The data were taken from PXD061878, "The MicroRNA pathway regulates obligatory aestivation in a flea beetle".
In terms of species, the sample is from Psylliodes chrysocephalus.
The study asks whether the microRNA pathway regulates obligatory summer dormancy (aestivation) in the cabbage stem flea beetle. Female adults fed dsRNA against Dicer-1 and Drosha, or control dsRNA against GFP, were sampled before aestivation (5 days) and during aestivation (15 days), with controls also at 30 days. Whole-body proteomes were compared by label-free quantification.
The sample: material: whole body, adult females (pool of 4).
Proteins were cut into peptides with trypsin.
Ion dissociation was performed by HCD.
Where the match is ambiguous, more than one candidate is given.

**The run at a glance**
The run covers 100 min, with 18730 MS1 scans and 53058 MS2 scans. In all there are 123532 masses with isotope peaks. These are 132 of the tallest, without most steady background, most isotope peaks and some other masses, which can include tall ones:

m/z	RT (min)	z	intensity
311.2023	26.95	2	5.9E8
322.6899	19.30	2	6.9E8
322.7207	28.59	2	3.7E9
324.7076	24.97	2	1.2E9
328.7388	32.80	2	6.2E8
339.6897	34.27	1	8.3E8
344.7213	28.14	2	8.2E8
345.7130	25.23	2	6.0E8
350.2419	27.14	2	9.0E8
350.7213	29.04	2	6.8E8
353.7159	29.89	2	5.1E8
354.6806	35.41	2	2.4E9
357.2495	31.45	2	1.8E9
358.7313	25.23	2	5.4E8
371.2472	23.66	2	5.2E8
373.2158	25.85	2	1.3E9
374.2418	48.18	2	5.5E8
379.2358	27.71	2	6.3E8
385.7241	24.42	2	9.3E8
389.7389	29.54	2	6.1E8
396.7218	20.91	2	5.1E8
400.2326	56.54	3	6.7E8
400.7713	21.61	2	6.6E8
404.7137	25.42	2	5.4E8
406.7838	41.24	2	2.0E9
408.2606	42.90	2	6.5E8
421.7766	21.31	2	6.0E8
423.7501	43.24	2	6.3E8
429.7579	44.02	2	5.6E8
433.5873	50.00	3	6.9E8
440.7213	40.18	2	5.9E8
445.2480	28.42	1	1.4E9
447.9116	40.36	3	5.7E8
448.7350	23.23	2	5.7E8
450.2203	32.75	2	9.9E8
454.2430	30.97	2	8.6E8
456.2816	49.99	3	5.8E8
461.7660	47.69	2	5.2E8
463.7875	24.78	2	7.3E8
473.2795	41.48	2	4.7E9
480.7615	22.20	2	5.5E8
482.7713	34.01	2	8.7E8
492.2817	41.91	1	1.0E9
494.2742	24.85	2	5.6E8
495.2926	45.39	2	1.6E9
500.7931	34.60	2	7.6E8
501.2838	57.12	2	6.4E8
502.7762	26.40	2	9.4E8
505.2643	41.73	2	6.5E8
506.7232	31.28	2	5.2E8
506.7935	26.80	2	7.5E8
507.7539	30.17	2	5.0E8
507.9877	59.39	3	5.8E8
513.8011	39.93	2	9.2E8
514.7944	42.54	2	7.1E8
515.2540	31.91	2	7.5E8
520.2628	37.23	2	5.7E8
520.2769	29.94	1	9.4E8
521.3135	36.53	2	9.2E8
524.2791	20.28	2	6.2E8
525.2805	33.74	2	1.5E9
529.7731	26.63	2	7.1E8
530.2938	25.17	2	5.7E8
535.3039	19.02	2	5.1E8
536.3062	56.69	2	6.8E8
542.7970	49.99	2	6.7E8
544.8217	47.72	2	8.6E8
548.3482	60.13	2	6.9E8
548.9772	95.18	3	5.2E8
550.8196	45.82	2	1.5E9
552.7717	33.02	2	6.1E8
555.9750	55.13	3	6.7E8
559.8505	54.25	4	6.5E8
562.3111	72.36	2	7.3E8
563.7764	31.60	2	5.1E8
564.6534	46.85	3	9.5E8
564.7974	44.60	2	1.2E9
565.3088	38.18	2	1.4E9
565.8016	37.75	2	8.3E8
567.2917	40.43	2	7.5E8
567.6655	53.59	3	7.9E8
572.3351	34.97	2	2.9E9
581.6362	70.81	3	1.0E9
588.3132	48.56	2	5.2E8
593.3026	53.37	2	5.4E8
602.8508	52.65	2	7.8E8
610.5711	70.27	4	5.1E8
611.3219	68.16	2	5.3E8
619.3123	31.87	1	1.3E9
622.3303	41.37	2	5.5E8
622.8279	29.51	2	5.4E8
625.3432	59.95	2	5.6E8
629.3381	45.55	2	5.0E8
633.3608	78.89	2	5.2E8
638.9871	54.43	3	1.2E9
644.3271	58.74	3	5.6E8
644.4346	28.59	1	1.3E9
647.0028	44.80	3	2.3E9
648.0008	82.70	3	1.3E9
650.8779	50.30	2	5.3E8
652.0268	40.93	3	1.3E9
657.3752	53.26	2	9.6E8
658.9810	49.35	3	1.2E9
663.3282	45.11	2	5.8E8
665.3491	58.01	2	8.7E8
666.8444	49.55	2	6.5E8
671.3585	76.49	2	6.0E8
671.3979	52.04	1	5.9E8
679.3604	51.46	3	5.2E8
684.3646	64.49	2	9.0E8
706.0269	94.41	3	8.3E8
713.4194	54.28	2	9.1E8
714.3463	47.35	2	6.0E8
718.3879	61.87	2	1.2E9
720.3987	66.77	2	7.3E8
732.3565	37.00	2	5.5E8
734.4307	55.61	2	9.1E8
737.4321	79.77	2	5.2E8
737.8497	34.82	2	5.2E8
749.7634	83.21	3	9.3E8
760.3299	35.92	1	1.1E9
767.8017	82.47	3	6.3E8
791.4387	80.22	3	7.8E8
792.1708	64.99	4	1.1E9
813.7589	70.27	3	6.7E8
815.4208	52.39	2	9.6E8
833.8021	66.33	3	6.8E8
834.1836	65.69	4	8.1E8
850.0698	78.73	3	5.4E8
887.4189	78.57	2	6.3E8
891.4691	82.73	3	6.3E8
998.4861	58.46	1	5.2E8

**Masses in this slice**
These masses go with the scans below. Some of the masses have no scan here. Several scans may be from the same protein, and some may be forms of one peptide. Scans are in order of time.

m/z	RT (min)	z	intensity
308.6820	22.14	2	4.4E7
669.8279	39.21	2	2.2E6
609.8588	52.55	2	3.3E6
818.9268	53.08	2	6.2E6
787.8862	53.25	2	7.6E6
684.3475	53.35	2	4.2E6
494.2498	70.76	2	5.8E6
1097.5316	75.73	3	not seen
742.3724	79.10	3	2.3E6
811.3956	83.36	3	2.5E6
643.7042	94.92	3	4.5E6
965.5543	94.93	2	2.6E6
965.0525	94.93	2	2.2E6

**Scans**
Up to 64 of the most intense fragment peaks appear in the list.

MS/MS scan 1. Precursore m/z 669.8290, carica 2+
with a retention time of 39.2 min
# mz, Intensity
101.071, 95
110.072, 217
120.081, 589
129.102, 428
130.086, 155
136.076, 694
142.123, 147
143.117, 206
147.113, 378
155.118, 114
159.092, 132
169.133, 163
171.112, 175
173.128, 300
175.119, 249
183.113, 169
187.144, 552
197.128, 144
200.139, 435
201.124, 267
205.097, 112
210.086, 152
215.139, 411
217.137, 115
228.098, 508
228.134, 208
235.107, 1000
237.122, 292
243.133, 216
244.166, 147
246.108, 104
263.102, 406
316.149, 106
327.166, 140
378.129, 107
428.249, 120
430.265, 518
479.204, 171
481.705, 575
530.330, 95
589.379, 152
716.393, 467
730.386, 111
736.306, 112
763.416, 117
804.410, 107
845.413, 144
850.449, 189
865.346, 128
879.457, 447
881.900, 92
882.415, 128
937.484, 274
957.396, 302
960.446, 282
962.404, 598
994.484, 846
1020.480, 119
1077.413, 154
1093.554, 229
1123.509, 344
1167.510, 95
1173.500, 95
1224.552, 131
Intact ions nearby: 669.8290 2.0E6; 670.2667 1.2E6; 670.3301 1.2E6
Fragment annotation: {"y1+ +R": 175.119, "y4+ +ELI": 530.330, "y6+ +GE": 716.393, "y7+ +Y": 879.457, "y8+ +D": 994.484, "y9+ +V": 1093.554, "b3+ +GST": 246.108, "b3-H2O+": 228.098, "b4-H2O+": 327.166, "internal TVD": 316.149, "Imm-Y": 136.076}
Best hit: GSTVDYGEELIR (0.98)
Protein: Iron-sulfur cluster assembly 2 homolog, mitochondrial (PSYICH_LOCUS15374, A0A9P0DE66)

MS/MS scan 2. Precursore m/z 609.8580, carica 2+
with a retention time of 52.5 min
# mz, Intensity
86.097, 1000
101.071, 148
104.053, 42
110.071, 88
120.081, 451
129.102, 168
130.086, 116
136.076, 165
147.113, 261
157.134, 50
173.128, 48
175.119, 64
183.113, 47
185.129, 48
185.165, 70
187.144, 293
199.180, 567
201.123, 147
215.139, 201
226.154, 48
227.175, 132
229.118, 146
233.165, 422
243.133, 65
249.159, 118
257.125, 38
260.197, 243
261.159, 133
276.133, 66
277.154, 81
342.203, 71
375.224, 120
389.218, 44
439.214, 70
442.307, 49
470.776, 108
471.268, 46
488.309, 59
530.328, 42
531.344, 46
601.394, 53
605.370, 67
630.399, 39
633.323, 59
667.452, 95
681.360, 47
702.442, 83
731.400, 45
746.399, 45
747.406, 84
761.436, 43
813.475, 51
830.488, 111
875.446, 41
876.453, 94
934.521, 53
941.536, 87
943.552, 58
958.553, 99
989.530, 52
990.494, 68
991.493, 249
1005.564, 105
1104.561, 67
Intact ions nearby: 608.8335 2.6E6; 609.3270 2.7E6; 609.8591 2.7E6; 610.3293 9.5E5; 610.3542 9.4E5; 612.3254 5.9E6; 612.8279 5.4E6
Fragment annotation: {"y1+ +K": 147.113, "y2+ +I": 260.197, "y3+ +D": 375.224, "y4+ +I": 488.309, "y5+ +L": 601.394, "y6+ +T": 702.442, "y7+ +Q": 830.488, "y8+ +Q": 958.553, "b2+ +LF": 261.159, "b3+ +Q": 389.218, "b6+ +QTL": 731.400, "y1-H2O+": 129.102, "y1-NH3+": 130.086, "y7-NH3+": 813.475, "y8-NH3+": 941.536, "y8-H2O++": 470.776, "y8-NH3++": 471.268, "a2+": 233.165, "internal TL-CO": 187.144, "internal LI-CO": 199.180, "internal ID-CO": 201.123, "internal TL": 215.139, "internal LI": 227.175, "internal ID": 229.118, "internal QQ": 257.125, "internal FQ": 276.133, "internal LID": 342.203, "Imm-L/I": 86.097, "Imm-Q": 101.071, "Imm-F": 120.081}
Best hit: LFQQTLIDIK (0.99)
Protein: SAP domain-containing protein (PSYICH_LOCUS8639, A0A9P0GG65)

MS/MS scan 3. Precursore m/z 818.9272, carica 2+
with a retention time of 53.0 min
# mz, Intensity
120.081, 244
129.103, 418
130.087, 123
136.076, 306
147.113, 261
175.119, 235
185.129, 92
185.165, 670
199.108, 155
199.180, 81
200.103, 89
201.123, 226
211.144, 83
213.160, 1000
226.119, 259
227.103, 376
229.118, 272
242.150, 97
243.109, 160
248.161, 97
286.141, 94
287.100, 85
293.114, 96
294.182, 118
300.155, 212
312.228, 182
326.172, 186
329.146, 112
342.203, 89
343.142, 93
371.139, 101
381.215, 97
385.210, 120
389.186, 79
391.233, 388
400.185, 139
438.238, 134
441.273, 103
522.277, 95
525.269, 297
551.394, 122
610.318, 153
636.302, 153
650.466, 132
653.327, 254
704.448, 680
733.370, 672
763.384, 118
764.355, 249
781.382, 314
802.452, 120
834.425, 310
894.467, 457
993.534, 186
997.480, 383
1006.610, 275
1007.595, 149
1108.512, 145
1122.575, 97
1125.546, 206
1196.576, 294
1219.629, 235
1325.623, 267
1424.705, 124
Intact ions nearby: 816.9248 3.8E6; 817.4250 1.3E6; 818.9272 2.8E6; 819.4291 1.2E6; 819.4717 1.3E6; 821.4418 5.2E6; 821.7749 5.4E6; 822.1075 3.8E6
Fragment annotation: {"y1+ +K": 147.113, "y2+ +F": 294.182, "y3+ +P": 391.233, "y4+ +M": 522.277, "y6+ +PN": 733.370, "y7+ +T": 834.425, "y8+ +Y": 997.480, "y9+ +Q": 1125.546, "y10+ +A": 1196.576, "y11+ +E": 1325.623, "y12+ +V": 1424.705, "b2+ +VL": 213.160, "b3+ +V": 312.228, "b4+ +E": 441.273, "y1-H2O+": 129.103, "y1-NH3+": 130.087, "y9-NH3+": 1108.512, "a2+": 185.165, "internal TP": 199.108, "internal AQ": 200.103, "internal VE-CO": 201.123, "internal VE": 229.118, "internal VEA": 300.155, "internal EAQ": 329.146, "internal LVE": 342.203, "internal PNM": 343.142, "Imm-F": 120.081, "Imm-Y": 136.076}
Best hit: VLVEAQYTPNMPFK (0.99)
Protein: SAP domain-containing protein (PSYICH_LOCUS8639, A0A9P0GG65)

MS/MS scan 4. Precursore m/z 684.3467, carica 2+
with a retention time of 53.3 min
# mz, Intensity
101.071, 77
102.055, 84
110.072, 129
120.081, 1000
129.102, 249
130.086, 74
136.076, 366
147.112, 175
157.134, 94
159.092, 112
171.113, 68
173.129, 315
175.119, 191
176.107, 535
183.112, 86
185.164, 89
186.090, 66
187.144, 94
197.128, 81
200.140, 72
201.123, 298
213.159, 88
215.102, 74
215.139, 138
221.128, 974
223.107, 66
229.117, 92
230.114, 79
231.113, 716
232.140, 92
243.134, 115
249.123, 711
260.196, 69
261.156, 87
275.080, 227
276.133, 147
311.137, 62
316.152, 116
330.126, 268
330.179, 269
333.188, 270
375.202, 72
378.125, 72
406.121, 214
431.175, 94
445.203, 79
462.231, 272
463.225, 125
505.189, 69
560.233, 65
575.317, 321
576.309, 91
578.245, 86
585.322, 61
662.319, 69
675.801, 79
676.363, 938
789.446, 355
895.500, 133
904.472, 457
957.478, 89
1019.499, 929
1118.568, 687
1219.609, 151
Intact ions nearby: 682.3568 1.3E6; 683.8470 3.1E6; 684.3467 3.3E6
Fragment annotation: {"y1+ +R": 175.119, "y2+ +G": 232.140, "y3+ +T": 333.188, "y4+ +E": 462.231, "y5+ +L": 575.317, "y6+ +T": 676.363, "y7+ +I": 789.446, "y8+ +D": 904.472, "y9+ +D": 1019.499, "y10+ +V": 1118.568, "y11+ +T": 1219.609, "b2+ +FT": 249.123, "b5+ +VDD": 578.245, "b2-H2O+": 231.113, "b3-H2O+": 330.179, "b4-H2O+": 445.203, "b5-H2O+": 560.233, "a2+": 221.128, "internal TV-CO": 173.129, "internal TV-H2O": 183.112, "internal IT-CO": 187.144, "internal IT-H2O": 197.128, "internal TV": 201.123, "internal VD": 215.102, "internal IT": 215.139, "internal DI": 229.117, "internal LE": 243.134, "internal TVD": 316.152, "internal TVDD": 431.175, "Imm-E": 102.055, "Imm-F": 120.081}
Best hit: FTVDDITLETGR at M+1 (0.99)
Protein: NTF2 domain-containing protein (PSYICH_LOCUS7055, A0A9P0G897)

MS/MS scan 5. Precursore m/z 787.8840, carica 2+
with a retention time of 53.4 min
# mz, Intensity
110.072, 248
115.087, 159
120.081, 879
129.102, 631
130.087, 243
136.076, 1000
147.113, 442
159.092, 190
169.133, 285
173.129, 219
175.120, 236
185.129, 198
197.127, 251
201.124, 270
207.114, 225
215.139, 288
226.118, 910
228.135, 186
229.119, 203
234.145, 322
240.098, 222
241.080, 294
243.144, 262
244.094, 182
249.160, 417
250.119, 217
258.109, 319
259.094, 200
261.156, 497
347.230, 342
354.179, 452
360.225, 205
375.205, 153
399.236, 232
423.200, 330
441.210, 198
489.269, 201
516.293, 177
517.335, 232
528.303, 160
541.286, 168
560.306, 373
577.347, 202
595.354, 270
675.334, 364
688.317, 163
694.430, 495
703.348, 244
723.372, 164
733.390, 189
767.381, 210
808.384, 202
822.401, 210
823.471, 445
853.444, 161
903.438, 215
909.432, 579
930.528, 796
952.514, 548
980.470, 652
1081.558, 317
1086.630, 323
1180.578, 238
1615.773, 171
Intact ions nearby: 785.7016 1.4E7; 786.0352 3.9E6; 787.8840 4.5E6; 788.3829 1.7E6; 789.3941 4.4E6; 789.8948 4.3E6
Fragment annotation: {"y1+ +K": 147.113, "y2+ +S": 234.145, "y3+ +I": 347.230, "y5+ +GI": 517.335, "y9+": 930.528, "y1-H2O+": 129.102, "y1-NH3+": 130.087}
Best hit: DSNGDGVGDLQGIISK (0.90)
Protein: alpha-glucosidase (PSYICH_LOCUS2102, A0A9P0CI95)

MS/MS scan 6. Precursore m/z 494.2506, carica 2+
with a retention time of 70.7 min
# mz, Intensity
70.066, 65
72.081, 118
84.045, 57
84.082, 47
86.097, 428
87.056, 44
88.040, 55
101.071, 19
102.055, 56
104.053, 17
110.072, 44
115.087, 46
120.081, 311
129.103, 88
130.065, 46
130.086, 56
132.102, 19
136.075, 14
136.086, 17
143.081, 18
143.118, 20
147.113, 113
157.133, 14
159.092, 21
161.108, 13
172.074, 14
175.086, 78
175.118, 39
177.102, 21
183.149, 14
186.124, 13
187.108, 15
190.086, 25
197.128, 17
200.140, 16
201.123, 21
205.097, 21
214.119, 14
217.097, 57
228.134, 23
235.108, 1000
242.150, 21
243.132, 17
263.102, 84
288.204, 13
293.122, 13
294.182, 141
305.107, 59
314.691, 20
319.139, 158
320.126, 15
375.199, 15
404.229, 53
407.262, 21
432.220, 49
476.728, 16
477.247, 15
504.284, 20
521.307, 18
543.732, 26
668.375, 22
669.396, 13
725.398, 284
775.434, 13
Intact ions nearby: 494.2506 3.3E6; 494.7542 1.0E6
Fragment annotation: {"y1+ +K": 147.113, "y2+ +F": 294.182, "y3+ +I": 407.262, "y4+ +N": 521.307, "y5+ +F": 668.375, "y6+ +G": 725.398, "b2+ +DF": 263.102, "b3+ +G": 320.126, "y1-H2O+": 129.103, "y1-NH3+": 130.086, "y4-NH3+": 504.284, "a1+": 88.040, "a2+": 235.108, "internal FG-CO": 177.102, "internal NI-CO": 200.140, "internal FG": 205.097, "internal NI": 228.134, "internal GFN": 319.139, "internal FNI": 375.199, "Imm-K-NH3": 84.082, "Imm-L/I": 86.097, "Imm-N": 87.056, "Imm-F": 120.081}
Best hit: DFGFNIFK (0.99)
Protein: SAP domain-containing protein (PSYICH_LOCUS8639, A0A9P0GG65)

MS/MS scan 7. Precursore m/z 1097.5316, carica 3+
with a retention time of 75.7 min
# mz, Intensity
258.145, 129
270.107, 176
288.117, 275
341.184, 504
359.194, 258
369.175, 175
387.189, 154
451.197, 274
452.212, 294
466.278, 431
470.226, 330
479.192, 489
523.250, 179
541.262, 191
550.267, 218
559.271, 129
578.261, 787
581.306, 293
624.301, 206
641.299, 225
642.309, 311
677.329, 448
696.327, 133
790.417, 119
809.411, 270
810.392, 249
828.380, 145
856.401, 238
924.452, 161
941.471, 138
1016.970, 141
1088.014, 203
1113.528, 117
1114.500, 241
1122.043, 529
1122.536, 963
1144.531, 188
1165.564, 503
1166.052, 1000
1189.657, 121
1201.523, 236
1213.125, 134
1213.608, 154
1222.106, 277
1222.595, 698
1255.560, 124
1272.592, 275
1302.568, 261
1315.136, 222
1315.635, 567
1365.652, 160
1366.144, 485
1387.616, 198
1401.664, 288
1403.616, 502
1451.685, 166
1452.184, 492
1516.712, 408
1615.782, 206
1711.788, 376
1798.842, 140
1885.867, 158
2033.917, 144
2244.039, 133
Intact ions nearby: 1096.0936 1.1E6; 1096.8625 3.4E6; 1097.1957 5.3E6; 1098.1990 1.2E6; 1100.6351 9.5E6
Fragment annotation: {"y3+ +YRK": 466.278, "y4+ +D": 581.306, "y5+ +D": 696.327, "y6+ +I": 809.411, "y7+ +D": 924.452, "y9+ +GY": 1144.531, "y10+ +Q": 1272.592, "y11+ +D": 1387.616, "y14+ +PQV": 1711.788, "y14++": 856.401, "y15+ +S": 1798.842, "y16+ +S": 1885.867, "y17++ +F": 1016.970, "y19++ +PI": 1122.043, "y20++ +S": 1165.564, "y21++ +L": 1222.106, "y22++ +W": 1315.136, "y23++ +T": 1365.652, "y25++ +TA": 1451.685, "b3+ +ETG": 288.117, "b4+ +V": 387.189, "b6+ +TA": 559.271, "y10-NH3+": 1255.560, "y19-NH3++": 1113.528, "b3-H2O+": 270.107, "b4-H2O+": 369.175, "b5-H2O+": 470.226, "b6-H2O+": 541.262, "b7-H2O+": 642.309, "b8-H2O+": 828.380, "b9-H2O+": 941.471, "a4+": 359.194, "internal TGV": 258.145, "y19++ iso1": 1122.536, "y22++ iso1": 1315.635, "y23++ iso1": 1366.144, "y25++ iso1": 1452.184}
Best hit: ETGVTATWLSPIFSSPQVDQGYDIDDYRK at M+2 (0.99)
Protein: alpha-glucosidase (PSYICH_LOCUS2102, A0A9P0CI95)

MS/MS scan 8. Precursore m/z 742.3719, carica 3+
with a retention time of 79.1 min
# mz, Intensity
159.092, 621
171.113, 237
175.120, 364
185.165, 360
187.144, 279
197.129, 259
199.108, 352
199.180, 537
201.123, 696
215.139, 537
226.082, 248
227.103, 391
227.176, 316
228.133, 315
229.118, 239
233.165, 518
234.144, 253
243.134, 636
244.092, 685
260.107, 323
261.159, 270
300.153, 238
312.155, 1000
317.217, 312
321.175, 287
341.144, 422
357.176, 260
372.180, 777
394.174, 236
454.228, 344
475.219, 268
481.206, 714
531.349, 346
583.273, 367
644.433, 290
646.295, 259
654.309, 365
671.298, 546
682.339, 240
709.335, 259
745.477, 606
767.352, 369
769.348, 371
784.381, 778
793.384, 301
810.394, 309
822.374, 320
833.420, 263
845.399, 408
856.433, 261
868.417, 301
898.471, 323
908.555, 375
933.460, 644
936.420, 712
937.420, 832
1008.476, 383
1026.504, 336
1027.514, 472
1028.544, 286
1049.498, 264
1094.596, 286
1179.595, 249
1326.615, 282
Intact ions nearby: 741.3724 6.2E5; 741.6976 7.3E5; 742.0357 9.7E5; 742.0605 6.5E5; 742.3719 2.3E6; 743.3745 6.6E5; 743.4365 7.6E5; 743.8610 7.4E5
Fragment annotation: {"y3+ +AVK": 317.217, "y5+ +TL": 531.349, "y6+ +L": 644.433, "y7+ +T": 745.477, "b2+ +EN": 244.092, "b3+ +L": 357.176, "b4+ +P": 454.228, "b5+ +E": 583.273, "b7+ +NL": 810.394, "b2-H2O+": 226.082}
Best hit: ENLPENLFDDEYTLTLAVK at M+1 (0.99)
Protein: NTF2 domain-containing protein (PSYICH_LOCUS7055, A0A9P0G897)

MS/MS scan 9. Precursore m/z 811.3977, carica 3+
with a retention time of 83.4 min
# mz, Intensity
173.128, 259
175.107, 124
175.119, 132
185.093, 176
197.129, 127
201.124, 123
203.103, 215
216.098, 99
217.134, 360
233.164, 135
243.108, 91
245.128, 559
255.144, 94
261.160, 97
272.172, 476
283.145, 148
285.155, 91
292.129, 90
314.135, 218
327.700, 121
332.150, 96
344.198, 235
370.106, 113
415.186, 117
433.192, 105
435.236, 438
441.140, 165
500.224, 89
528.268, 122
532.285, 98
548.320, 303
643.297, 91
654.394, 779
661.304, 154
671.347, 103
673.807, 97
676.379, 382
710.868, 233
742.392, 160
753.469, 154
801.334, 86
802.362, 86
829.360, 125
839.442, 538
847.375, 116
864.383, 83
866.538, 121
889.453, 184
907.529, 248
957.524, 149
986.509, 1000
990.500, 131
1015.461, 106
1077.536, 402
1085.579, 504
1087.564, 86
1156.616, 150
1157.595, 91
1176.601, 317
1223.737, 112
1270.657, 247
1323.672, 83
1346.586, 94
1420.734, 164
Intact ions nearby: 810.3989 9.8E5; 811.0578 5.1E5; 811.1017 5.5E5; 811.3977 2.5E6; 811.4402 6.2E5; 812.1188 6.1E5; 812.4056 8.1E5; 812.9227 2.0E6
Fragment annotation: {"y1+ +R": 175.119, "y2+ +P": 272.172, "y3+ +Y": 435.236, "y4+ +I": 548.320, "y5+ +Q": 676.379, "y6+ +Y": 839.442, "y7+ +F": 986.509, "y8+ +V": 1085.579, "y9+ +A": 1156.616, "y10+ +N": 1270.657, "b2+ +TT": 203.103, "b4+ +ET": 433.192, "b6+ +LD": 661.304, "y2-NH3+": 255.144, "b2-H2O+": 185.093, "b3-H2O+": 314.135, "b4-H2O+": 415.186, "b5-H2O+": 528.268, "b6-H2O+": 643.297, "b8-H2O+": 1015.461, "a2+": 175.107, "internal QN": 243.108, "internal NAV": 285.155, "internal YQ": 292.129, "internal WQNA": 500.224}
Best hit: TTETLDWWQNAVFYQIYPR at M+1 (0.99)
Protein: alpha-glucosidase (PSYICH_LOCUS2102, A0A9P0CI95)

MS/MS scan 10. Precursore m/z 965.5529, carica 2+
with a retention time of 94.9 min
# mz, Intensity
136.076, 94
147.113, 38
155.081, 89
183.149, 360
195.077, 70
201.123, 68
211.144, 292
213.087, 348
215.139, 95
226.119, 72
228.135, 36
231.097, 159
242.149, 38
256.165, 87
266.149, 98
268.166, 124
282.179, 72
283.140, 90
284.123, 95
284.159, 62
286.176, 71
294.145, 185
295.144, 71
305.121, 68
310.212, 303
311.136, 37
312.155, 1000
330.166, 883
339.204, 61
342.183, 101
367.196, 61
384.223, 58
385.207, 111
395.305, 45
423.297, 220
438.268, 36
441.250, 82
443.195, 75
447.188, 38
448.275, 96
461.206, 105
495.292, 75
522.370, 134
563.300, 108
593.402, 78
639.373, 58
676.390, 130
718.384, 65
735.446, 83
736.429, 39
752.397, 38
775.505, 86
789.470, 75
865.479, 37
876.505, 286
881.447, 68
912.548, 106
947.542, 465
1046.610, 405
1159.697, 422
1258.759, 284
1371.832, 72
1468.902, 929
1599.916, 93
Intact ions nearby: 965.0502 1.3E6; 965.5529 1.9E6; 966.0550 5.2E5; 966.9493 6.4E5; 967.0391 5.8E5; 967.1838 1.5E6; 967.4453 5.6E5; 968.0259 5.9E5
Fragment annotation: {"y1+ +K": 147.113, "y4+ +STI": 448.275, "y5+ +D": 563.300, "y6+ +I": 676.390, "y7+ +I": 789.470, "y8+ +S": 876.505, "y9+ +A": 947.542, "y10+ +V": 1046.610, "y11+ +L": 1159.697, "y12+ +V": 1258.759, "y13+ +I": 1371.832, "y14+ +P": 1468.902, "y15+ +M": 1599.916, "b2+ +ET": 231.097, "b3+ +V": 330.166, "b4+ +M": 461.206, "b2-H2O+": 213.087, "b3-H2O+": 312.155, "b4-H2O+": 443.195, "b7-H2O+": 752.397, "b8-H2O+": 865.479, "internal PI-CO": 183.149, "internal TV": 201.123, "internal PI": 211.144, "internal TI": 215.139, "internal PIV": 310.212, "internal MPI": 342.183, "internal PIVL": 423.297, "internal VMPI": 441.250, "internal PIVLVA": 593.402}
Best hit: ETVMPIVLVASIIDSTIK at M+1 (0.99)
Protein: NTF2 domain-containing protein (PSYICH_LOCUS7055, A0A9P0G897)

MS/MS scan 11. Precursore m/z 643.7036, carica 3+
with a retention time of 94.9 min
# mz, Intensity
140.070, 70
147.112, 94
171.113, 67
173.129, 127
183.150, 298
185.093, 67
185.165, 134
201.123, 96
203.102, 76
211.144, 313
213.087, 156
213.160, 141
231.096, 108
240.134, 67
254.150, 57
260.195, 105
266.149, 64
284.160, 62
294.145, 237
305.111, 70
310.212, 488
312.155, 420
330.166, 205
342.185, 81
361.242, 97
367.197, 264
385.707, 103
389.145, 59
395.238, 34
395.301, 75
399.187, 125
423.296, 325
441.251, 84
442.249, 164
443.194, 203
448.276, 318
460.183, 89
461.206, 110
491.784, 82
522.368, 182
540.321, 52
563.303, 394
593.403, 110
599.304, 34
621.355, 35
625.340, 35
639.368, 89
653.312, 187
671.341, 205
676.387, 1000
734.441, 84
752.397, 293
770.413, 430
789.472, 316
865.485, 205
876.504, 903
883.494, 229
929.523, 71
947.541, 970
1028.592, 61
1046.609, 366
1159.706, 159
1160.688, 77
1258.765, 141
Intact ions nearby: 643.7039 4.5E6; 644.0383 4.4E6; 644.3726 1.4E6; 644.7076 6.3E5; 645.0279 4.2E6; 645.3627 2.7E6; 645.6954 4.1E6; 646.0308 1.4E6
Fragment annotation: {"y1+ +K": 147.112, "y2+ +I": 260.195, "y3+ +T": 361.242, "y4+ +S": 448.276, "y5+ +D": 563.303, "y6+ +I": 676.387, "y7+ +I": 789.472, "y7++": 395.238, "y8+ +S": 876.504, "y9+ +A": 947.541, "y10+ +V": 1046.609, "y11+ +L": 1159.706, "y12+ +V": 1258.765, "b2+ +ET": 231.096, "b3+ +V": 330.166, "b4+ +M": 461.206, "b6+ +PI": 671.341, "b7+ +V": 770.413, "b8+ +L": 883.494, "y9-H2O+": 929.523, "y10-H2O+": 1028.592, "b2-H2O+": 213.087, "b3-H2O+": 312.155, "b4-H2O+": 443.194, "b7-H2O+": 752.397, "b8-H2O+": 865.485, "a2+": 203.102, "internal VA": 171.113, "internal TV-CO": 173.129, "internal PI-CO": 183.150, "internal IV-CO": 185.165, "internal TV": 201.123, "internal PI": 211.144, "internal IV": 213.160, "internal PIV": 310.212, "internal MPI": 342.185, "internal PIVL": 423.296, "internal VMPI": 441.251, "internal PIVLV": 522.368, "internal PIVLVA": 593.403}
Best hit: ETVMPIVLVASIIDSTIK (0.99)
Protein: NTF2 domain-containing protein (PSYICH_LOCUS7055, A0A9P0G897)

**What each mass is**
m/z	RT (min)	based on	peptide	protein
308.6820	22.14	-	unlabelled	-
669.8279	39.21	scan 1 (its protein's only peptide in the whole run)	GSTVDYGEELIR	Iron-sulfur cluster assembly 2 homolog, mitochondrial (A0A9P0DE66) (rests on one peptide)
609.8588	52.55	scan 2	LFQQTLIDIK	SAP domain-containing protein (A0A9P0GG65)
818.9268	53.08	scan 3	VLVEAQYTPNMPFK	SAP domain-containing protein (A0A9P0GG65)
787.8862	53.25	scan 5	DSNGDGVGDLQGIISK	alpha-glucosidase (A0A9P0CI95)
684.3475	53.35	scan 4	FTVDDITLETGR at M+1	NTF2 domain-containing protein (A0A9P0G897)
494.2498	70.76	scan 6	DFGFNIFK	SAP domain-containing protein (A0A9P0GG65)
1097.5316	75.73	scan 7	ETGVTATWLSPIFSSPQVDQGYDIDDYRK at M+2	alpha-glucosidase (A0A9P0CI95)
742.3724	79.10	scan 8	ENLPENLFDDEYTLTLAVK at M+1	NTF2 domain-containing protein (A0A9P0G897)
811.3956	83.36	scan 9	TTETLDWWQNAVFYQIYPR at M+1	alpha-glucosidase (A0A9P0CI95)
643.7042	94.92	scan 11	ETVMPIVLVASIIDSTIK	NTF2 domain-containing protein (A0A9P0G897)
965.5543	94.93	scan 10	ETVMPIVLVASIIDSTIK at M+1	NTF2 domain-containing protein (A0A9P0G897)
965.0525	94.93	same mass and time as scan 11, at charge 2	ETVMPIVLVASIIDSTIK	NTF2 domain-containing protein (A0A9P0G897)

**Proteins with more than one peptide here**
- Scans 2, 3 and 6: 3 peptides of SAP domain-containing protein (PSYICH_LOCUS8639, A0A9P0GG65). These scans cover residues 154-167, 695-702 and 1017-1026 of its 1087 residues.
- Scans 4, 8, 10 and 11: 3 peptides of NTF2 domain-containing protein (PSYICH_LOCUS7055, A0A9P0G897). These scans cover residues 1617-1634, 2014-2025 and 2059-2077 of its 2246 residues.
- Scans 5, 7 and 9: 3 peptides of alpha-glucosidase (PSYICH_LOCUS2102, A0A9P0CI95). These scans cover residues 31-49, 53-68 and 74-102 of its 597 residues.